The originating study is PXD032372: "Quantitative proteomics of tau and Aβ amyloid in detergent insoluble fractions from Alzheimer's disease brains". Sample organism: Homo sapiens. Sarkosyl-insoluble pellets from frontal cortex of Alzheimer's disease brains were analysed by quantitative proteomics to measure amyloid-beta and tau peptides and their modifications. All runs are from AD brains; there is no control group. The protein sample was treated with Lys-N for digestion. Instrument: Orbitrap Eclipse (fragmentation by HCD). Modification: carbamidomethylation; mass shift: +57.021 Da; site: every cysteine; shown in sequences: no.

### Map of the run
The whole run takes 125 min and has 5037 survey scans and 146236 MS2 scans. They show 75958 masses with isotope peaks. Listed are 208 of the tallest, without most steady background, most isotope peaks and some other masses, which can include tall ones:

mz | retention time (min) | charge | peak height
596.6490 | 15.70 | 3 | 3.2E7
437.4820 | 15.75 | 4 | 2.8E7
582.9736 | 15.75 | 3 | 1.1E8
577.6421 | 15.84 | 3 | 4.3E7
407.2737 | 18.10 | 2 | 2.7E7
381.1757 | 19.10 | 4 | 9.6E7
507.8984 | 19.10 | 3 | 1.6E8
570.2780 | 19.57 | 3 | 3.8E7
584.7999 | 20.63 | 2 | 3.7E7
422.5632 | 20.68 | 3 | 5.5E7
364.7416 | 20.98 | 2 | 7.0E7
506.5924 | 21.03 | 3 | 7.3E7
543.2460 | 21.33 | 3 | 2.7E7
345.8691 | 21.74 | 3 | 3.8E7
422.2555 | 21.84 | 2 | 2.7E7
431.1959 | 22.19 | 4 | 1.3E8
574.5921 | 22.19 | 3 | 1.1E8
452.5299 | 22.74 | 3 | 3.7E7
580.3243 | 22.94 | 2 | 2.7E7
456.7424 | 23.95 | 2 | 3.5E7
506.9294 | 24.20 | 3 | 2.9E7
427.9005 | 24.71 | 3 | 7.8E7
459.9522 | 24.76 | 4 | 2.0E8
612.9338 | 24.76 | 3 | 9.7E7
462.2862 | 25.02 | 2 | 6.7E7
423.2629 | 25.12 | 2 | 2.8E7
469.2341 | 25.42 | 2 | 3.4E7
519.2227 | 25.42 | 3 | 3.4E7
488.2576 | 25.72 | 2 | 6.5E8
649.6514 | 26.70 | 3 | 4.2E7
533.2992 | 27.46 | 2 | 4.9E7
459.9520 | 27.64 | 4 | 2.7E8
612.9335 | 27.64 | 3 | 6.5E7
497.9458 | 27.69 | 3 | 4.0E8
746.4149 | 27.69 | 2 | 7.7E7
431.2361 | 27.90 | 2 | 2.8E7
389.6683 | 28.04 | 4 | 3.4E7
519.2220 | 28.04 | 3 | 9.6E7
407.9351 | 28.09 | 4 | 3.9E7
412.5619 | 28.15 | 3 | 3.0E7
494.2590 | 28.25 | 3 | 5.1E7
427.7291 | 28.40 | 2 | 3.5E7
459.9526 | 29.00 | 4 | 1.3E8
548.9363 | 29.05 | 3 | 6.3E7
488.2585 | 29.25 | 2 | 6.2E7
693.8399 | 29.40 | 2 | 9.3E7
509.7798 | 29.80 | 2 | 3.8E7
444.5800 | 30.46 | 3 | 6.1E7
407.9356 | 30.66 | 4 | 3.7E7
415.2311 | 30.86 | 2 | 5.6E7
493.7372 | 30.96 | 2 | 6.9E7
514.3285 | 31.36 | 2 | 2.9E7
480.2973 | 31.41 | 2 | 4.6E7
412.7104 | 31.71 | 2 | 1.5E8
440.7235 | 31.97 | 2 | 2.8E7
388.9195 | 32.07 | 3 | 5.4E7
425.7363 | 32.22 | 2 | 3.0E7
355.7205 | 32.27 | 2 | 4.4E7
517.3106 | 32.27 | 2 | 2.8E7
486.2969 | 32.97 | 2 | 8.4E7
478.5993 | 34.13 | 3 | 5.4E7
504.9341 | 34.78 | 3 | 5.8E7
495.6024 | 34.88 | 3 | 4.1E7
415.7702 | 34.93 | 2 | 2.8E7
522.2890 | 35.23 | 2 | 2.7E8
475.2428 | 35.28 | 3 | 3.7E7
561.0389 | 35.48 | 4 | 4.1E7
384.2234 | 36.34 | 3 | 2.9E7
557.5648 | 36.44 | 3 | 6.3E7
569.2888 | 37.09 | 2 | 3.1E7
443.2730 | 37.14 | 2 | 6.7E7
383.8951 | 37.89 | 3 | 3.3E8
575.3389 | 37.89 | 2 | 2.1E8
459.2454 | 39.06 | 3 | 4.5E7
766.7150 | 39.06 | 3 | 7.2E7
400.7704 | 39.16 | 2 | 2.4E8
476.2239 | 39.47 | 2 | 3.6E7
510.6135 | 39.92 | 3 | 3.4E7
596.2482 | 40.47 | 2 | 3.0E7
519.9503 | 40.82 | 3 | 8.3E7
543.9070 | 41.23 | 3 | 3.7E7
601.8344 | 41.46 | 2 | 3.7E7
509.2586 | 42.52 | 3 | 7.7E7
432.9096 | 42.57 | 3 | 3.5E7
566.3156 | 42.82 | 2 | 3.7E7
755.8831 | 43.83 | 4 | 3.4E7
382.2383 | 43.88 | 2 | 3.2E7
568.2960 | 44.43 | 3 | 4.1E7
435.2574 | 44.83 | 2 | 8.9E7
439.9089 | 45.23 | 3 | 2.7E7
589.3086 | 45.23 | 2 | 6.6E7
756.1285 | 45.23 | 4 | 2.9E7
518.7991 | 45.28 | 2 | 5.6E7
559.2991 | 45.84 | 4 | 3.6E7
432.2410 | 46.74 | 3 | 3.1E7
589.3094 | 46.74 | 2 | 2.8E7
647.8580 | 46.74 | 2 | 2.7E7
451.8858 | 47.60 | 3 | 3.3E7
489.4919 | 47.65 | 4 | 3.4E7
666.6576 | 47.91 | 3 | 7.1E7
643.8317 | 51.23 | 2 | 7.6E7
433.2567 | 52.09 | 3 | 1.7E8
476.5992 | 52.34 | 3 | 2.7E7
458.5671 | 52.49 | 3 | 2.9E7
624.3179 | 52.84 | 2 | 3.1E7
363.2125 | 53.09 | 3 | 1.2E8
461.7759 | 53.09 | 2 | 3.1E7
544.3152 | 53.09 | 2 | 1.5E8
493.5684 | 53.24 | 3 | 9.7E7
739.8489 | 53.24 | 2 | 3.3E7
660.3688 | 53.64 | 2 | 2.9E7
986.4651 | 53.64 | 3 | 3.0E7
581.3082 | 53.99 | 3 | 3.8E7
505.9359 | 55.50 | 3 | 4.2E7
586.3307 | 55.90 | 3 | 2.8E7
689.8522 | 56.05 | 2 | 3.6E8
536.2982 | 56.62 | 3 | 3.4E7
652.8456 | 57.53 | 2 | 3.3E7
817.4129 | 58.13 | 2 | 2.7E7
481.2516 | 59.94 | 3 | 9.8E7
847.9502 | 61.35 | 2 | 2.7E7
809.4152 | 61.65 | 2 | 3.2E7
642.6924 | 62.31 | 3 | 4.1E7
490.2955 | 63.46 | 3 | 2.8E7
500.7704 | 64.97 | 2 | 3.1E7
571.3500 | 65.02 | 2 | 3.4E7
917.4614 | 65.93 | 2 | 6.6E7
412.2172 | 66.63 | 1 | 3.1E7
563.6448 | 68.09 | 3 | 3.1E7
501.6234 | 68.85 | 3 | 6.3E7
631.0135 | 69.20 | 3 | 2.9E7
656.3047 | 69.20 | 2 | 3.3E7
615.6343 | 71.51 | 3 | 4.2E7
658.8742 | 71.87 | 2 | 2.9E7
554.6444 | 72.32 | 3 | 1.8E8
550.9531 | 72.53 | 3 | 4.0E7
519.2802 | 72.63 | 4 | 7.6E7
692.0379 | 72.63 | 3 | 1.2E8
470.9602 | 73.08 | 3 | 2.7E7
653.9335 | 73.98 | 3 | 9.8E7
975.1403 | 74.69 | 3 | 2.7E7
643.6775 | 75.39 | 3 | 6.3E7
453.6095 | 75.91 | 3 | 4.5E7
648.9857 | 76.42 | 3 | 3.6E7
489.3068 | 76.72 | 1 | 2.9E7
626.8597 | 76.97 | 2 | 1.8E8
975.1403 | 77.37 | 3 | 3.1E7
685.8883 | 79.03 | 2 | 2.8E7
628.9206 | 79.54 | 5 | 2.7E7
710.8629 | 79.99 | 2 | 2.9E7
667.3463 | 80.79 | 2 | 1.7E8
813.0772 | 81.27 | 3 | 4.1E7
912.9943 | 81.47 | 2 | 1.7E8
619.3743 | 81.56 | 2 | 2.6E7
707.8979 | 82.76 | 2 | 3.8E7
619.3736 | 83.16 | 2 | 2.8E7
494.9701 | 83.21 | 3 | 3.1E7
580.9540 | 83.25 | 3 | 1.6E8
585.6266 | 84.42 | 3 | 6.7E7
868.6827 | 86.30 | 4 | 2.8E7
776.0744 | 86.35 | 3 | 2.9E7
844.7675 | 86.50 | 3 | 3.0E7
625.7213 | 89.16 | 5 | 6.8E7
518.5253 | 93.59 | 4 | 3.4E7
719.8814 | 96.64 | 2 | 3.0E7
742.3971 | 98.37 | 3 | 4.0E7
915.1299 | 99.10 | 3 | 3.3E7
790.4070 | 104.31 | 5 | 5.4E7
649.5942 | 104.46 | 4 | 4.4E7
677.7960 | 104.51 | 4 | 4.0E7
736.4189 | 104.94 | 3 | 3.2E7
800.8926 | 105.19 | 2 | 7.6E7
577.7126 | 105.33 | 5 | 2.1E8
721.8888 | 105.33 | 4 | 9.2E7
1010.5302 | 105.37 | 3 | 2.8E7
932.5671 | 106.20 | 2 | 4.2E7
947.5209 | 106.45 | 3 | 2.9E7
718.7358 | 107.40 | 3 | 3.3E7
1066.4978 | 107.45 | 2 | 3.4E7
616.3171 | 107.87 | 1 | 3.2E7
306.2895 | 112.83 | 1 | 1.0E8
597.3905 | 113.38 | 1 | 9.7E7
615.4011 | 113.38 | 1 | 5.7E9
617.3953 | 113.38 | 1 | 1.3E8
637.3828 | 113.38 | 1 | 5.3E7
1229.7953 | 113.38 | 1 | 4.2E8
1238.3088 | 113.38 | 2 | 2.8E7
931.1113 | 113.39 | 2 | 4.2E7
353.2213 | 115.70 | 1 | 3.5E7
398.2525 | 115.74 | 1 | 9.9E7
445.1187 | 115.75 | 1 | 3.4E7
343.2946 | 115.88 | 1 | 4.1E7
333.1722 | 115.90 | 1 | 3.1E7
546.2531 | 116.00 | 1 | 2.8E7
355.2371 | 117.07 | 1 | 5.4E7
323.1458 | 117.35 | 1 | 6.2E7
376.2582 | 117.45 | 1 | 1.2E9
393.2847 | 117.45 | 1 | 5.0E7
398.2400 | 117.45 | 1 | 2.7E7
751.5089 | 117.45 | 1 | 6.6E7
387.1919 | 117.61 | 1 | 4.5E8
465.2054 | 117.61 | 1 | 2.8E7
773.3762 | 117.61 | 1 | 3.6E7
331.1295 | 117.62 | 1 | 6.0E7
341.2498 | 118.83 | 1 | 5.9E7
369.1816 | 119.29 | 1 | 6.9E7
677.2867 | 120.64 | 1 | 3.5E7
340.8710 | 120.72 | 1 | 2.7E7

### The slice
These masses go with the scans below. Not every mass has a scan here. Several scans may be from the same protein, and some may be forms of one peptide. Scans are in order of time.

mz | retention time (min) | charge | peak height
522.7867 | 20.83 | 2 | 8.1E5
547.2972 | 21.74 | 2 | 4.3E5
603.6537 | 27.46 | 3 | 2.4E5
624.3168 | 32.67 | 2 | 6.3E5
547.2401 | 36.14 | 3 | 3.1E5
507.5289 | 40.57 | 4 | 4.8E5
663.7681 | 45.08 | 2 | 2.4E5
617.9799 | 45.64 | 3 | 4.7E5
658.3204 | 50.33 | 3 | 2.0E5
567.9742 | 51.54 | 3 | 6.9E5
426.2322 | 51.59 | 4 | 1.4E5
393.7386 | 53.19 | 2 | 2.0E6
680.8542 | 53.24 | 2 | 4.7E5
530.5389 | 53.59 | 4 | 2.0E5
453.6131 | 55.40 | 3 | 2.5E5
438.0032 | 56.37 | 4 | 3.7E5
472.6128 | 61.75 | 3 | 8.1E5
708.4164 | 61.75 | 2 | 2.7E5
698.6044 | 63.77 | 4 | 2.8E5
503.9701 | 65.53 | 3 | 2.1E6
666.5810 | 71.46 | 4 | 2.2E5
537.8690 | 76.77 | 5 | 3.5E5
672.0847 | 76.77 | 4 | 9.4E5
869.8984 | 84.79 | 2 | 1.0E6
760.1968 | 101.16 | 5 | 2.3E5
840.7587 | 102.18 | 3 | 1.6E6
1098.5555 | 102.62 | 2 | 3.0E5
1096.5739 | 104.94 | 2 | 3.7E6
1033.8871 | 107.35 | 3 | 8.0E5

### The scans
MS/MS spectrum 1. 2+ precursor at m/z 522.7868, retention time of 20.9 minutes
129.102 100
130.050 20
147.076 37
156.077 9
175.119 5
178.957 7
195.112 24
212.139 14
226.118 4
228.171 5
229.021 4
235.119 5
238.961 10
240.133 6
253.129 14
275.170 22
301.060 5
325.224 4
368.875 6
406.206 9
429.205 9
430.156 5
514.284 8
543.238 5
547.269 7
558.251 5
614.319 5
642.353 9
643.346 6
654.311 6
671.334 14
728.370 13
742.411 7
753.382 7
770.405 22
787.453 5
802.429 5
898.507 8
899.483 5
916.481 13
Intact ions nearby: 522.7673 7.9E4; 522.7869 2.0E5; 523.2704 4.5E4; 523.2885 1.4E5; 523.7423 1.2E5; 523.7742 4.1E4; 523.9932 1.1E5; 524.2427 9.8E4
Peak assignments: 147.076 [y1], 275.170 [y2], 770.405 [b7], 130.050 [y1-17], 671.334 [b6], 916.481 [y8], 429.205 [b4], 898.507 [b8], 753.382 [b7-17], 742.411 [a7], 654.311 [b6-17], 430.156 [int. NADE], 558.251 [b5], 802.429 [y7], 226.118 [b2-17]
Plausible peptides:
* KNADELVKQ | 0.99

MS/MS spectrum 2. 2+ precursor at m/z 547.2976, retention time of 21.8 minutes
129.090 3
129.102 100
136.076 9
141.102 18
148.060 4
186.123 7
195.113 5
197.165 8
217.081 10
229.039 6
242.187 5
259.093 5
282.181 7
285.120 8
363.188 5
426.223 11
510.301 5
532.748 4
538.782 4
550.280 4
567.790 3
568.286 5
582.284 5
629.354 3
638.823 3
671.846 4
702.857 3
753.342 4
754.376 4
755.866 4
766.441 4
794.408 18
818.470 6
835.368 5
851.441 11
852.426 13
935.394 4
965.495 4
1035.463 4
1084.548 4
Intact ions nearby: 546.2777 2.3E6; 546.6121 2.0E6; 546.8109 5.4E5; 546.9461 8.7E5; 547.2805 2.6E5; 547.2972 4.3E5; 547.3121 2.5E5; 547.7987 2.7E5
Peak assignments: 136.076 [Y immonium], 818.470 [b7], 242.187 [b2], 259.093 [y2-17], 148.060 [y1], 965.495 [y8], 753.342 [y6], 538.782 [precursor-17^2]
Plausible peptides:
* KIVKDAYQE | 0.99

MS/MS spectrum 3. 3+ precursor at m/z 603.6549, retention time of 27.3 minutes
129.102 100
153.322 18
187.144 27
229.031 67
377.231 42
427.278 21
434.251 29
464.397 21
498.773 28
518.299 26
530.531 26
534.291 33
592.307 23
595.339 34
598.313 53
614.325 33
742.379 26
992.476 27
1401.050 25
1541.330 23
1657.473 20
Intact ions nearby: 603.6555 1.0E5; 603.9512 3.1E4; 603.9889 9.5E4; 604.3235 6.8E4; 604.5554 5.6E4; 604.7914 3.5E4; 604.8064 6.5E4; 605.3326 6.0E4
Peak assignments: 598.313 [b10^2], 377.231 [b6^2], 534.291 [b9^2], 614.325 [y5], 434.251 [b7^2], 498.773 [b8^2], 742.379 [y6]
Plausible peptides:
* KLRAFHNEAQVNPER | 0.90

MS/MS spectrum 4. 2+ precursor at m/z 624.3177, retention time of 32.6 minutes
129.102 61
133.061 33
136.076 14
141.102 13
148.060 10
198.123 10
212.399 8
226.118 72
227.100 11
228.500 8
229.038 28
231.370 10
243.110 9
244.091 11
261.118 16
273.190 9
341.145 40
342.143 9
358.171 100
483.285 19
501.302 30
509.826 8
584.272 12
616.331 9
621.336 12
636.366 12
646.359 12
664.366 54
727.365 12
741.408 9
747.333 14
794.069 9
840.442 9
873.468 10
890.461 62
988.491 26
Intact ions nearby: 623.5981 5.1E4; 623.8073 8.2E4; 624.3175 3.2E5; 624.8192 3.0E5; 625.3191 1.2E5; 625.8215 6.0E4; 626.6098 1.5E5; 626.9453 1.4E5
Peak assignments: 358.171 [y3], 226.118 [int. PQ], 890.461 [b8], 664.366 [b6], 341.145 [y3-17], 133.061 [y1], 501.302 [b5], 261.118 [y2], 136.076 [Y immonium], 747.333 [y6], 584.272 [y5], 646.359 [b6-18], 244.091 [y2-17], 198.123 [int. PQ-28], 273.190 [a3], 243.110 [y2-18]
Plausible peptides:
* KTATVYPEPQN | 0.99

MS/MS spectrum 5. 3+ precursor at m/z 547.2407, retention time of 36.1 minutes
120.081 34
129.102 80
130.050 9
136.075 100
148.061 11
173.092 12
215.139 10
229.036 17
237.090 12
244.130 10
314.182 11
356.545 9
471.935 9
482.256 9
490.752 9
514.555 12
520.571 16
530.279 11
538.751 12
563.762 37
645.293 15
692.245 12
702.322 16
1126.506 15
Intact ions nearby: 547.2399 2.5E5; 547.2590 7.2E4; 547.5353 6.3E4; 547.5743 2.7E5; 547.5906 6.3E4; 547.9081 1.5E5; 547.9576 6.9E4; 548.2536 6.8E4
Peak assignments: 136.075 [Y immonium], 563.762 [b10^2], 120.081 [F immonium], 702.322 [b12^2], 645.293 [b11^2], 173.092 [y2-64], 237.090 [y2], 314.182 [b3]
Plausible peptides:
* KGQKYFDSGDYNM(+15.99)A | 0.90

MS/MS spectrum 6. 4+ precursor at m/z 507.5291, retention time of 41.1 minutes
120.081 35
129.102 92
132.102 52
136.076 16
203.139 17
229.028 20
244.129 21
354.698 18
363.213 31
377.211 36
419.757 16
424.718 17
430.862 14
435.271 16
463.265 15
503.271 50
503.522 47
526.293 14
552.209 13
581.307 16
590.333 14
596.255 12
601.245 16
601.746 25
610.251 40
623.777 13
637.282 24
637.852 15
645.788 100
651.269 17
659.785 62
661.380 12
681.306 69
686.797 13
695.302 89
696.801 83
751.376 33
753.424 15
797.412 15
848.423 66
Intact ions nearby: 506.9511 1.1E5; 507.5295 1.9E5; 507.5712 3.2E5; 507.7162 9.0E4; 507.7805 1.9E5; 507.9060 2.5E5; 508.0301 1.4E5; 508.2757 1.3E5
Peak assignments: 848.423 [y8], 503.271 [precursor-17^4], 503.522 [precursor-17^4 13C], 377.211 [b6^2], 120.081 [F immonium], 751.376 [y7], 424.718 [y8^2], 136.076 [Y immonium], 581.307 [y11^2], 435.271 [y3], 753.424 [b6], 637.852 [y12^2], 590.333 [b10^2], 526.293 [b9^2], 661.380 [int. PHLGQK]
Plausible peptides:
* KARYPHLGQKPGGSDFLR | 0.90

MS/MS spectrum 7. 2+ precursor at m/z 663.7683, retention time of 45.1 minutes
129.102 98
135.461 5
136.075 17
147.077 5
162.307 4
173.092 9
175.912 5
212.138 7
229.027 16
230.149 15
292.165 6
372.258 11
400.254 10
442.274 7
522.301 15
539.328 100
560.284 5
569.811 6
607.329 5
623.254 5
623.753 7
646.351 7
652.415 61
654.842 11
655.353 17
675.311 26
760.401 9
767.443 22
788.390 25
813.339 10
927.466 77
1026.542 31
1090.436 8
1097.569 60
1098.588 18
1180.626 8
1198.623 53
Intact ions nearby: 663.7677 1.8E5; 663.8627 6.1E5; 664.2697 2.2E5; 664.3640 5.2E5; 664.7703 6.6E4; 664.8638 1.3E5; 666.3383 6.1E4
Peak assignments: 136.075 [Y immonium], 813.339 [b7], 173.092 [y2-64], 1090.436 [b9], 292.165 [b2]
Plausible peptides:
* KYFDSGDYNM(+15.99)A | 0.70
Likely also present: KTAVCDIPPRGL [z=2] - 230.149 [b2], 400.254 [b4], 442.274 [y4], 539.328 [y5], 560.284 [b5], 652.415 [y6], 675.311 [b6], 767.443 [y7], 927.466 [y8], 1026.542 [y9], 1198.623 [y11]

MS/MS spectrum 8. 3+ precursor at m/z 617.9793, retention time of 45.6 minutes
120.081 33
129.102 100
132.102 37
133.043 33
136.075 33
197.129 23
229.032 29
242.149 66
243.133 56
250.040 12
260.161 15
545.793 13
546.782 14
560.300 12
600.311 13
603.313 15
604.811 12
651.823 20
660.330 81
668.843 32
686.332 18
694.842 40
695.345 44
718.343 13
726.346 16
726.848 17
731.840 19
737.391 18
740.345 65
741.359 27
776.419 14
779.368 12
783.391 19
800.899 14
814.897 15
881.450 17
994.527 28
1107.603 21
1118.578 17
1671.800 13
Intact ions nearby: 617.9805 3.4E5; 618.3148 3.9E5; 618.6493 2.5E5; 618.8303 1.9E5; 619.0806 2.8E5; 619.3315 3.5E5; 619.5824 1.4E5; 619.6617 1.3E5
Peak assignments: 129.102 [b2^2], 660.330 [b11^2], 242.149 [y2-18], 740.345 [b12^2], 243.133 [y2-17], 132.102 [y1], 120.081 [F immonium], 133.043 [C(cam) immonium], 651.823 [b11-17^2], 731.840 [b12-17^2], 1118.578 [b9], 603.313 [b10^2], 260.161 [y2], 776.419 [b6]
Plausible peptides:
* KKFDEKENVSNCIQL | 0.99

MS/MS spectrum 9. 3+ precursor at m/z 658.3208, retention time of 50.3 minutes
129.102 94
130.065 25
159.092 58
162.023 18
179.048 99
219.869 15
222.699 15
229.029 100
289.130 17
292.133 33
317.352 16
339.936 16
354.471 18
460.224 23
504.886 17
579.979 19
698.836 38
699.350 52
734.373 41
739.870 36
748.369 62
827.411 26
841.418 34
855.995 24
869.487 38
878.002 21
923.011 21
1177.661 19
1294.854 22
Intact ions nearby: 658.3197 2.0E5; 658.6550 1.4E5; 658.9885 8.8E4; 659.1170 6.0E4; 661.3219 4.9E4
Peak assignments: 179.048 [y1], 748.369 [b13^2], 159.092 [W immonium], 698.836 [b12^2], 739.870 [b13-17^2], 841.418 [b14^2], 292.133 [y2], 289.130 [b2]
Plausible peptides:
* KCGVETNNRLHSVWLC | 0.90

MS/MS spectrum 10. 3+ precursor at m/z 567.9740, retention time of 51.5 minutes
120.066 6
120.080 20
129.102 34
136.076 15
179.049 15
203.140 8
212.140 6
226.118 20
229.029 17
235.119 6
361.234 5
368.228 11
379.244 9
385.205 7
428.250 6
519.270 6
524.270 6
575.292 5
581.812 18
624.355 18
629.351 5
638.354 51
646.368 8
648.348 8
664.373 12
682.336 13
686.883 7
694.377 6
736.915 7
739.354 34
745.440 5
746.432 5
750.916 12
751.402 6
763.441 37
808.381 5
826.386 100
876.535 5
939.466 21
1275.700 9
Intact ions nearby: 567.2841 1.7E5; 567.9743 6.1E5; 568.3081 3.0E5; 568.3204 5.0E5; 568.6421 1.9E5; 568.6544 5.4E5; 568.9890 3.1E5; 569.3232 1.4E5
Peak assignments: 826.386 [y7], 763.441 [b7], 739.354 [y6], 939.466 [y8], 136.076 [Y immonium], 179.049 [y1], 682.336 [y5], 664.373 [b6], 379.244 [b3], 646.368 [b6-18], 385.205 [int. PTSV], 235.119 [int. HP], 519.270 [y4], 808.381 [y7-18], 745.440 [b7-18], 746.432 [b7-17], 876.535 [b8], 361.234 [b3-18]
Plausible peptides:
* KIHPTSVISGYRLAC | 0.99

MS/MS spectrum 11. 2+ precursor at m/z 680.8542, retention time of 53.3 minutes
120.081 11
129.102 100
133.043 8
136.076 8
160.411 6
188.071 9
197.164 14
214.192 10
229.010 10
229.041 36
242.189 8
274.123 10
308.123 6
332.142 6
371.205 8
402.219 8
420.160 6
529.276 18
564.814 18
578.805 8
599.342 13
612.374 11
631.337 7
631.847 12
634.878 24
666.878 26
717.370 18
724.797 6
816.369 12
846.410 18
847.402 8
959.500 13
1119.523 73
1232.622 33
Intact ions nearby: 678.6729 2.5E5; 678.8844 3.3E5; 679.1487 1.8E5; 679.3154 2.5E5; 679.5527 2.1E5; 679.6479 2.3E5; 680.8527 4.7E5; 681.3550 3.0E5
Peak assignments: 1119.523 [y8], 1232.622 [y9], 529.276 [b8^2], 846.410 [y6], 717.370 [y5], 959.500 [y7], 214.192 [a2], 133.043 [C(cam) immonium], 578.805 [b9^2], 242.189 [b2], 402.219 [b3]
Plausible peptides:
* KICIEQREVW | 0.99

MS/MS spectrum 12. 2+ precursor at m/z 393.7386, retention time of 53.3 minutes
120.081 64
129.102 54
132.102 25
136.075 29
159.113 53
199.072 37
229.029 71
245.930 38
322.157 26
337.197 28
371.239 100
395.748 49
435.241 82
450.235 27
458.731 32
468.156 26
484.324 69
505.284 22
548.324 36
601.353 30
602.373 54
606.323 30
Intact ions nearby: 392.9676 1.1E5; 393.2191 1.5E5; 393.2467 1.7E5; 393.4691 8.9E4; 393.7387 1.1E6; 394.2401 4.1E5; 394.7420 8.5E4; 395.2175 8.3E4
Peak assignments: none
Plausible peptides: not identified

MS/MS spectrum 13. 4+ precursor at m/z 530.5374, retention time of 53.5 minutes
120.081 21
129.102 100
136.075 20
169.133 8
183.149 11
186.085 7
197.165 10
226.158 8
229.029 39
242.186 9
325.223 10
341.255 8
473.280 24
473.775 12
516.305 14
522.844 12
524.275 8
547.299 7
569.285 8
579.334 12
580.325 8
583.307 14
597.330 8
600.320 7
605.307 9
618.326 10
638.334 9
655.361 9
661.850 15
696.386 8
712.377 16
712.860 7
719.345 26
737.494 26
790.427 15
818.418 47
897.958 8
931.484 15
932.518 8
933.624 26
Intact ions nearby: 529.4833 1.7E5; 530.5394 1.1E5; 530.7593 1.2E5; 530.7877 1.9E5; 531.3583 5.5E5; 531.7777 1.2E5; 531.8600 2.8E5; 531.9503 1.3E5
Peak assignments: 129.102 [y1-18], 136.075 [Y immonium], 712.377 [y11^2], 661.850 [y10^2], 583.307 [b5], 325.223 [b3], 242.186 [y2-18], 597.330 [y9^2], 226.158 [b2], 696.386 [b6], 897.958 [y14^2]
Plausible peptides:
* KPVEELTEEEKYVRELK | 0.90

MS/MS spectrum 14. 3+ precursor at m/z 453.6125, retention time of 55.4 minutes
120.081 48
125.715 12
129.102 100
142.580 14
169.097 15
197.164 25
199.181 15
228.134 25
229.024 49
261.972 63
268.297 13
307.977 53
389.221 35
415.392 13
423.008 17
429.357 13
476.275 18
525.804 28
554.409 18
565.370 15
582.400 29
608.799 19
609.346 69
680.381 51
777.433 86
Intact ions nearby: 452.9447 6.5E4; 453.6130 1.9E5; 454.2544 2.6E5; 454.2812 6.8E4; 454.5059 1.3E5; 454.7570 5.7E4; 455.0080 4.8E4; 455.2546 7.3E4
Peak assignments: 777.433 [y7], 609.346 [y5], 680.381 [y6], 389.221 [y7^2], 582.400 [b5], 565.370 [b5-17]
Plausible peptides:
* KLLNLPASLRPH | 0.90

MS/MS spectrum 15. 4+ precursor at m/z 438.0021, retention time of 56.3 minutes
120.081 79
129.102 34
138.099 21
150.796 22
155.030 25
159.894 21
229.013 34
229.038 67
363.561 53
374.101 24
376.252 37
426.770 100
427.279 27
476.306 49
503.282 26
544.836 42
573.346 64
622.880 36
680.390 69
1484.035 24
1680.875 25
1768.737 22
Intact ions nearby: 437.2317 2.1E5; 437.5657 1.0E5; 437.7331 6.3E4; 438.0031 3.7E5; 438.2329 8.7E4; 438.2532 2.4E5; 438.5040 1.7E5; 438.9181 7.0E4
Peak assignments: 426.770 [y7^2], 120.081 [F immonium], 680.390 [y12^2], 573.346 [y10^2], 363.561 [y9^3], 476.306 [y8^2], 544.836 [y9^2], 622.880 [y11^2]
Plausible peptides:
* KNFDVGHVPIRLPRT | 0.90

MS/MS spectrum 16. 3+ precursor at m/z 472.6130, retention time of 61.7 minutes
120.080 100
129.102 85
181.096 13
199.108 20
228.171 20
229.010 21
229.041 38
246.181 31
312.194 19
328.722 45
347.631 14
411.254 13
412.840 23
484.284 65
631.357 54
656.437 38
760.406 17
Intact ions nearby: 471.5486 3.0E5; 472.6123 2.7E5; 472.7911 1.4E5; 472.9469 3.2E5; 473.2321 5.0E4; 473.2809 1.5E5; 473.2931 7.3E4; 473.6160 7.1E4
Peak assignments: 120.080 [b2-18^2], 484.284 [b5], 631.357 [b6], 328.722 [y6^2], 656.437 [y6], 246.181 [y2], 228.171 [y2-18], 199.108 [int. PT], 312.194 [int. PTI], 760.406 [b7], 181.096 [int. PT-18]
Plausible peptides:
* KQAGVFEPTIVKV | 0.90

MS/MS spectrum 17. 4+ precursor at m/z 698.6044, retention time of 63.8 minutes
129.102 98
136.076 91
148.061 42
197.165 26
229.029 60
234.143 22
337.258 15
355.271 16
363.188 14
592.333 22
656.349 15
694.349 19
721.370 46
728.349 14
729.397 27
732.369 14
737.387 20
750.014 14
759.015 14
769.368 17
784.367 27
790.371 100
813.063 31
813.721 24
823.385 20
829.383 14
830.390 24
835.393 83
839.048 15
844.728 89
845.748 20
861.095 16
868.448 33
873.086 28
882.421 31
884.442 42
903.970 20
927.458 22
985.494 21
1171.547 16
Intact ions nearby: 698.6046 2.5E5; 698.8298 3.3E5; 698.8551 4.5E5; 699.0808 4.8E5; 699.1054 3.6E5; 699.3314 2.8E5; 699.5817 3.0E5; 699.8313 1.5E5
Peak assignments: 129.102 [y1-18], 136.076 [Y immonium], 721.370 [y6], 884.442 [y7], 868.448 [b14^2], 882.421 [b22^3], 813.063 [y20^3], 729.397 [b12^2], 592.333 [y5], 234.143 [y2], 985.494 [y8], 903.970 [b15^2], 694.349 [precursor-17^4], 355.271 [b3], 1171.547 [y10], 337.258 [b3-18], 363.188 [y3]
Plausible peptides:
* KLLPLNDCRYALYDATYETKESK | 0.99

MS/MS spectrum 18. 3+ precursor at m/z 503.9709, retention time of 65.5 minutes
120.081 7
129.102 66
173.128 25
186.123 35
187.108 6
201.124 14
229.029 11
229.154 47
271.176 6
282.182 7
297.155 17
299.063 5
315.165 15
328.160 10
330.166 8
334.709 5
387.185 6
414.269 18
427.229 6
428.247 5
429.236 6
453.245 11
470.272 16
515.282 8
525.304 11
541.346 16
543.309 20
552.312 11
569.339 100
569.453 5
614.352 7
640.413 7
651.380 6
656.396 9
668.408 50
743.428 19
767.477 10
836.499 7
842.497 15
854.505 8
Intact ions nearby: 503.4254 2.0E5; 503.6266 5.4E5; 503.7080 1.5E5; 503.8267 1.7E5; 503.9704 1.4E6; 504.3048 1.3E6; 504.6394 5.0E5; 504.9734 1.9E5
Peak assignments: 569.339 [b6], 668.408 [b7], 229.154 [y2], 186.123 [int. GK], 173.128 [int. SL-28], 543.309 [y5], 743.428 [y7], 414.269 [y4], 297.155 [int. EGK-18], 541.346 [a6], 470.272 [b5], 842.497 [y8], 315.165 [int. EGK], 201.124 [int. SL], 525.304 [y5-18], 453.245 [b5-17], 552.312 [b6-17], 767.477 [b8], 328.160 [int. GGNV], 656.396 [y6], 854.505 [b9], 330.166 [int. SLE], 282.182 [b3-17], 836.499 [b9-18], 640.413 [a7], 429.236 [int. VSLE], 651.380 [b7-17], 387.185 [int. SLEG], 187.108 [int. VS], 428.247 [int. LEGK], 334.709 [b7^2]
Plausible peptides:
* KLGGNVVVSLEGKPL | 0.99

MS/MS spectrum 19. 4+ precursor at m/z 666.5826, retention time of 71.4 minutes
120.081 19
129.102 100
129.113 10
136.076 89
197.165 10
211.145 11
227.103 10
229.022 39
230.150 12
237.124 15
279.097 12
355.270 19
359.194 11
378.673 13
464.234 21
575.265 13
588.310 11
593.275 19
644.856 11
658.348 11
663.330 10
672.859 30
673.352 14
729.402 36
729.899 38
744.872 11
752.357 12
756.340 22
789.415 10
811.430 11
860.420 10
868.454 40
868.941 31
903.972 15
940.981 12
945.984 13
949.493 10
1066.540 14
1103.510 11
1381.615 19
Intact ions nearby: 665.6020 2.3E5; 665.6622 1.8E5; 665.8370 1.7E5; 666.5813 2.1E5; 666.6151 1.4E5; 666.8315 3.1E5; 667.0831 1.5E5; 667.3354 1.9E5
Against scan 17, the neutral mass is about 128.09 Da lighter. The peaks in common include scan 17's b3, b12^2, b14^2 and b15^2. Shifted by that mass: scan 17's y6 to 593.275 (y5 here), y7 to 756.340 (y6 here).
Peak assignments: 136.076 [Y immonium], 868.454 [b14^2], 729.899 [b12^2 13C], 729.402 [b12^2], 672.859 [b11^2], 756.340 [y6], 464.234 [y4], 355.270 [b3], 593.275 [y5], 903.972 [b15^2], 945.984 [b16-17^2], 378.673 [y6^2], 575.265 [y5-18], 359.194 [int. ETK], 129.113 [R immonium]
Plausible peptides:
* KLLPLNDCRYALYDATYETKES | 0.90

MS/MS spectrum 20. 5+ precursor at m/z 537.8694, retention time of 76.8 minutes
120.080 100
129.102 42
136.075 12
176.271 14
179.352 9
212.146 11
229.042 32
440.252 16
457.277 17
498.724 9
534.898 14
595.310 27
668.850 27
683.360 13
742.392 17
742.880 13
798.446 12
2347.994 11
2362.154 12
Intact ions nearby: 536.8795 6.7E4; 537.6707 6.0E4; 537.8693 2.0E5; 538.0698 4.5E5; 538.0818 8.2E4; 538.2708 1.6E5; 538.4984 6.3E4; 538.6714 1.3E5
Peak assignments: 120.080 [F immonium], 129.102 [y1-18], 595.310 [y10^2], 668.850 [y11^2], 742.392 [y12^2], 457.277 [b4], 440.252 [b4-17], 683.360 [b6], 798.446 [y7], 136.075 [Y immonium]
Plausible peptides:
* KTLNPEFNEEFFYDIKHSDLAK | 0.90

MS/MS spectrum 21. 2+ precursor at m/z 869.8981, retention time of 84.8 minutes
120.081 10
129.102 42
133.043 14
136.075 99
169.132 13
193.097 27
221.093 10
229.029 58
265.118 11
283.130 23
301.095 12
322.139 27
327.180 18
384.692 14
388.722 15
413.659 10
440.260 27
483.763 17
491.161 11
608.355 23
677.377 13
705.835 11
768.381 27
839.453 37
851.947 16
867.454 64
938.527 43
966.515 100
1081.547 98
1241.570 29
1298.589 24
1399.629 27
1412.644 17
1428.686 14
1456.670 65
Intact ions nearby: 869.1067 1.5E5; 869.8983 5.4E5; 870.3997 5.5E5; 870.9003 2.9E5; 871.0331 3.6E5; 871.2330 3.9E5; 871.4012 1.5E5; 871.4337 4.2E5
Peak assignments: 966.515 [b9], 136.075 [Y immonium], 1081.547 [b10], 1456.670 [b14], 867.454 [b8], 938.527 [a9], 839.453 [a8], 1241.570 [b11], 322.139 [y3-18], 768.381 [b7], 440.260 [b4], 193.097 [int. GY-28], 1399.629 [b13], 1298.589 [b12], 283.130 [y2], 608.355 [b6], 327.180 [b3], 1412.644 [y13], 483.763 [b9^2], 133.043 [C(cam) immonium], 265.118 [y2-18], 221.093 [int. GY]
Plausible peptides:
* (+42.01)-AGRLPACVVDCGTGYT | 0.99

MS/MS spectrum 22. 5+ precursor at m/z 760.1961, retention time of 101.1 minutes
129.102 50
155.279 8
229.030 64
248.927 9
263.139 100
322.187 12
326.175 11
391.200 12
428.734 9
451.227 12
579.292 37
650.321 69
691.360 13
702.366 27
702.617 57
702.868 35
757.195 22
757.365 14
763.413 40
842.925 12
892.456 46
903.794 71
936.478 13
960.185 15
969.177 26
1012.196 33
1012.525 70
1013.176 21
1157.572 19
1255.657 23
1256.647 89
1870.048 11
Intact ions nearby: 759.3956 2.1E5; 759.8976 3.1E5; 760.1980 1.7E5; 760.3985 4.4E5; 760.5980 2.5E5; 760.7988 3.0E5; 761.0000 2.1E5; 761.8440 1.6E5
Peak assignments: 903.794 [b23^3], 1012.525 [b26^3 13C], 650.321 [y5], 892.456 [y7], 763.413 [y6], 579.292 [y4], 1012.196 [b26^3], 969.177 [b25^3], 391.200 [b3], 451.227 [y3], 322.187 [y2], 1870.048 [y16]
Plausible peptides:
* KDFPLSGYVELRYDDEVKRVVAEPVELAQEFR | 0.90

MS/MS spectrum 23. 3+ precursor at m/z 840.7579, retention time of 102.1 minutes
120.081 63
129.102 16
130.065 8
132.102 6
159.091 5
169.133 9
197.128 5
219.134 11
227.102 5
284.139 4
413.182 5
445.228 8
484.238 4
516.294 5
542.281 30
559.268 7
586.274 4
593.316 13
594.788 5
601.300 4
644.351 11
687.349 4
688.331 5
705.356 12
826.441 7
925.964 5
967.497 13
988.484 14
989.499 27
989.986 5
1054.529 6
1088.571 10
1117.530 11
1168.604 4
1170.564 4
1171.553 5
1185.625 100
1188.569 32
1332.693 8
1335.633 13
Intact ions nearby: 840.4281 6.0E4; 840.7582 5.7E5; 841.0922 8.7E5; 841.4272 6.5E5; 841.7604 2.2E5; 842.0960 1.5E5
Peak assignments: 1185.625 [y10], 120.081 [F immonium], 1188.569 [b10], 542.281 [y5], 989.499 [y8], 988.484 [b8], 593.316 [y10^2], 1335.633 [b11], 705.356 [b6], 219.134 [y2], 644.351 [int. PVYRQ], 1117.530 [b9], 1088.571 [y9], 169.133 [int. PV-28], 445.228 [y4], 1332.693 [y11], 559.268 [b9^2], 826.441 [y7], 132.102 [y1], 413.182 [int. PWE], 159.091 [W immonium], 516.294 [int. PVYR], 197.128 [int. PV], 227.102 [int. PE], 594.788 [b10^2], 989.986 [b16^2], 925.964 [b15^2], 688.331 [b6-17], 1168.604 [y10-17], 687.349 [b6-18], 284.139 [int. PW], 601.300 [b5-17], 586.274 [b10-17^2], 1170.564 [b10-18]
Plausible peptides:
* KFDLNSPWEAFPVYRQPPESL | 0.99

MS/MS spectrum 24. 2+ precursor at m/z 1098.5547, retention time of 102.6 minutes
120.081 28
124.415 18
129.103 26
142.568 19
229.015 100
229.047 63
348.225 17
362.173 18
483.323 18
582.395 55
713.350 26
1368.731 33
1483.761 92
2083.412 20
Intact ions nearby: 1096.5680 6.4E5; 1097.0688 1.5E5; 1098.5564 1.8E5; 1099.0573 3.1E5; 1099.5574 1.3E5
Peak assignments: 1483.761 [b14], 582.395 [b5], 1368.731 [b13], 120.081 [F immonium], 713.350 [y6], 362.173 [int. PYT], 483.323 [b4]
Plausible peptides:
* KQILVGDIGDTVEDPYTSFV | 0.60

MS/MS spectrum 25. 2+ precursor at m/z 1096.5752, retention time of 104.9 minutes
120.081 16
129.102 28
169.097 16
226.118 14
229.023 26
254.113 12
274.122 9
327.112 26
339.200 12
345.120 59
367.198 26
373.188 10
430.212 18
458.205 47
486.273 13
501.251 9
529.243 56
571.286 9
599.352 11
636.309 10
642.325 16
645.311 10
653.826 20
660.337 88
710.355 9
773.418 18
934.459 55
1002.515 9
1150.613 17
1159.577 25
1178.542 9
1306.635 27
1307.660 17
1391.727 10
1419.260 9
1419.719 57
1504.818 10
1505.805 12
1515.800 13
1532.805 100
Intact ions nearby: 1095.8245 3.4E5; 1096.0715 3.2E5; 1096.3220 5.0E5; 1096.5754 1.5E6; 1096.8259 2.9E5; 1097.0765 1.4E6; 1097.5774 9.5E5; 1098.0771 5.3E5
Peak assignments: 1532.805 [b14], 660.337 [y6], 345.120 [int. PSC], 1419.719 [b13], 529.243 [int. PSCIA], 934.459 [b9], 458.205 [int. IPSC], 1306.635 [b12], 327.112 [int. PSC-18], 1159.577 [b11], 653.826 [b12^2], 773.418 [y7], 642.325 [y6-18], 120.081 [F immonium], 226.118 [int. PQ], 486.273 [int. PQFI], 599.352 [int. PQFII], 645.311 [b12-17^2], 373.188 [int. PQF], 1504.818 [a14], 1391.727 [a13], 274.122 [int. CI], 571.286 [b11-18^2]
Plausible peptides:
* KLGYAGNTEPQFIIPSCIAI | 0.90

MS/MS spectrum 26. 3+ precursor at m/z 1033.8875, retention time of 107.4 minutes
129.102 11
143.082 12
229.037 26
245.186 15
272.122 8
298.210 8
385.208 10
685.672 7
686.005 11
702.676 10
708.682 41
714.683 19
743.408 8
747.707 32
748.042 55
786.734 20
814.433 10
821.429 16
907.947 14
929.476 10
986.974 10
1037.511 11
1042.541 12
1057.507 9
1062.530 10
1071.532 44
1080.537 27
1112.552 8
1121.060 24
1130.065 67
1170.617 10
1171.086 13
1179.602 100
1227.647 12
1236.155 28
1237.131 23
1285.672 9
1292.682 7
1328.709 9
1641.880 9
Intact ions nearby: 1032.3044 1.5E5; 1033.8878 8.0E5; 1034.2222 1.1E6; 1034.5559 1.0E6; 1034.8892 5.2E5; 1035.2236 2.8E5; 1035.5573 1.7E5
Peak assignments: 1179.602 [b22^2], 1130.065 [b21^2], 1071.532 [b20-18^2], 1236.155 [b23^2], 1080.537 [b20^2], 1121.060 [b21-18^2], 821.429 [b14^2], 245.186 [y2], 1171.086 [b22-17^2], 1042.541 [b9], 1227.647 [b23-17^2], 143.082 [int. AA], 929.476 [b8], 1170.617 [b10], 385.208 [int. IAAE], 1641.880 [b14], 272.122 [int. VGD], 743.408 [b6], 1292.682 [b24^2]
Plausible peptides:
* KVLCELADLQDKEVGDGTTSVVIIAAELL | 0.90

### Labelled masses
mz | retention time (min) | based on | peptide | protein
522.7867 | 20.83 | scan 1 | KNADELVKQ | TCP1
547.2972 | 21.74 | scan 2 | KIVKDAYQE | ME1
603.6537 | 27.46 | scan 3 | KLRAFHNEAQVNPER | TCP1
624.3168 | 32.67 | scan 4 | KTATVYPEPQN | ME1
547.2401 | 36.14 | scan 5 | KGQKYFDSGDYNM(+15.99)A | ARPP19 (or a close relative)
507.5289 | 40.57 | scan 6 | KARYPHLGQKPGGSDFLR | ARPP19
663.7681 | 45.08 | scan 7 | KYFDSGDYNM(+15.99)A (uncertain) | ARPP19 (or a close relative), if the peptide is right
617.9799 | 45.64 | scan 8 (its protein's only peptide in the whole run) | KKFDEKENVSNCIQL | MCTS1 (rests on one peptide)
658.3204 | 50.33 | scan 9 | KCGVETNNRLHSVWLC | RPH3A
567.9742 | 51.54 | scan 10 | KIHPTSVISGYRLAC | TCP1
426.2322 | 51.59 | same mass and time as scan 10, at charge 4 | KIHPTSVISGYRLAC | TCP1
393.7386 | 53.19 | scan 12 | no label | -
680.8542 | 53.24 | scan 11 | KICIEQREVW | RPH3A
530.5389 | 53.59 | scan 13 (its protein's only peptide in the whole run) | KPVEELTEEEKYVRELK | MRPS7 (rests on one peptide)
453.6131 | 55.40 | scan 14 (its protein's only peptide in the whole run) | KLLNLPASLRPH | TRAPPC9 (rests on one peptide)
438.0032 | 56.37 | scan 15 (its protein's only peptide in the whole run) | KNFDVGHVPIRLPRT | METAP2 (rests on one peptide)
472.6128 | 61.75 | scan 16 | KQAGVFEPTIVKV | TCP1
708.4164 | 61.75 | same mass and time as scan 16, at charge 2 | KQAGVFEPTIVKV | TCP1
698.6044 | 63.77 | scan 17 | KLLPLNDCRYALYDATYETKESK | CFL2
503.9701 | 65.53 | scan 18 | KLGGNVVVSLEGKPL | CFL2
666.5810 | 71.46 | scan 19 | KLLPLNDCRYALYDATYETKES | CFL2
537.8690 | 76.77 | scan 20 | KTLNPEFNEEFFYDIKHSDLAK | RPH3A
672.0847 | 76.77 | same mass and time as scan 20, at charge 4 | KTLNPEFNEEFFYDIKHSDLAK | RPH3A
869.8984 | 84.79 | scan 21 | (+42.01)-AGRLPACVVDCGTGYT | ACTR3
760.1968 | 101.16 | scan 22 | KDFPLSGYVELRYDDEVKRVVAEPVELAQEFR | NDUFS3
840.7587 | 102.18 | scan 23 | KFDLNSPWEAFPVYRQPPESL | NDUFS3
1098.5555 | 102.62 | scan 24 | KQILVGDIGDTVEDPYTSFV (uncertain) | CFL2, if the peptide is right
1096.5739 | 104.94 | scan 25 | KLGYAGNTEPQFIIPSCIAI | ACTR3 (or a close relative)
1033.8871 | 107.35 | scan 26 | KVLCELADLQDKEVGDGTTSVVIIAAELL | TCP1

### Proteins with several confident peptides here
- Scans 1, 3, 10, 16 and 26: 5 peptides of T-complex protein 1 subunit alpha (TCP1, P17987). These scans cover residues 73-125, 466-480 and 499-511 of its 556 residues.
- Scans 2 and 4: 2 peptides of NADP-dependent malic enzyme (ME1, P48163). These scans cover residues 516-535 of its 572 residues.
- Scans 5 and 6: 2 peptides of cAMP-regulated phosphoprotein 19 (ARPP19, P56211). These scans cover residues 33-50 and 55-68 of its 112 residues. 1 of the peptides could also come from a close relative. Scan 7 may belong here too.
- Scans 9, 11 and 20: 3 peptides of Rabphilin-3A (RPH3A, Q9Y2J0). These scans cover residues 125-150 and 611-632 of its 694 residues.
- Scans 17, 18 and 19: 3 peptides of Cofilin-2 (CFL2, Q9Y281). These scans cover residues 73-95 and 152-166 of its 166 residues. Scan 24 may belong here too.
- Scans 21 and 25: 2 peptides of Actin-related protein 3 (ACTR3, P61158). These scans cover residues 2-37 of its 418 residues. 1 of the peptides could also come from a close relative.
- Scans 22 and 23: 2 peptides of NADH dehydrogenase [ubiquinone] iron-sulfur protein 3, mitochondrial (NDUFS3, O75489). These scans cover residues 200-252 of its 264 residues.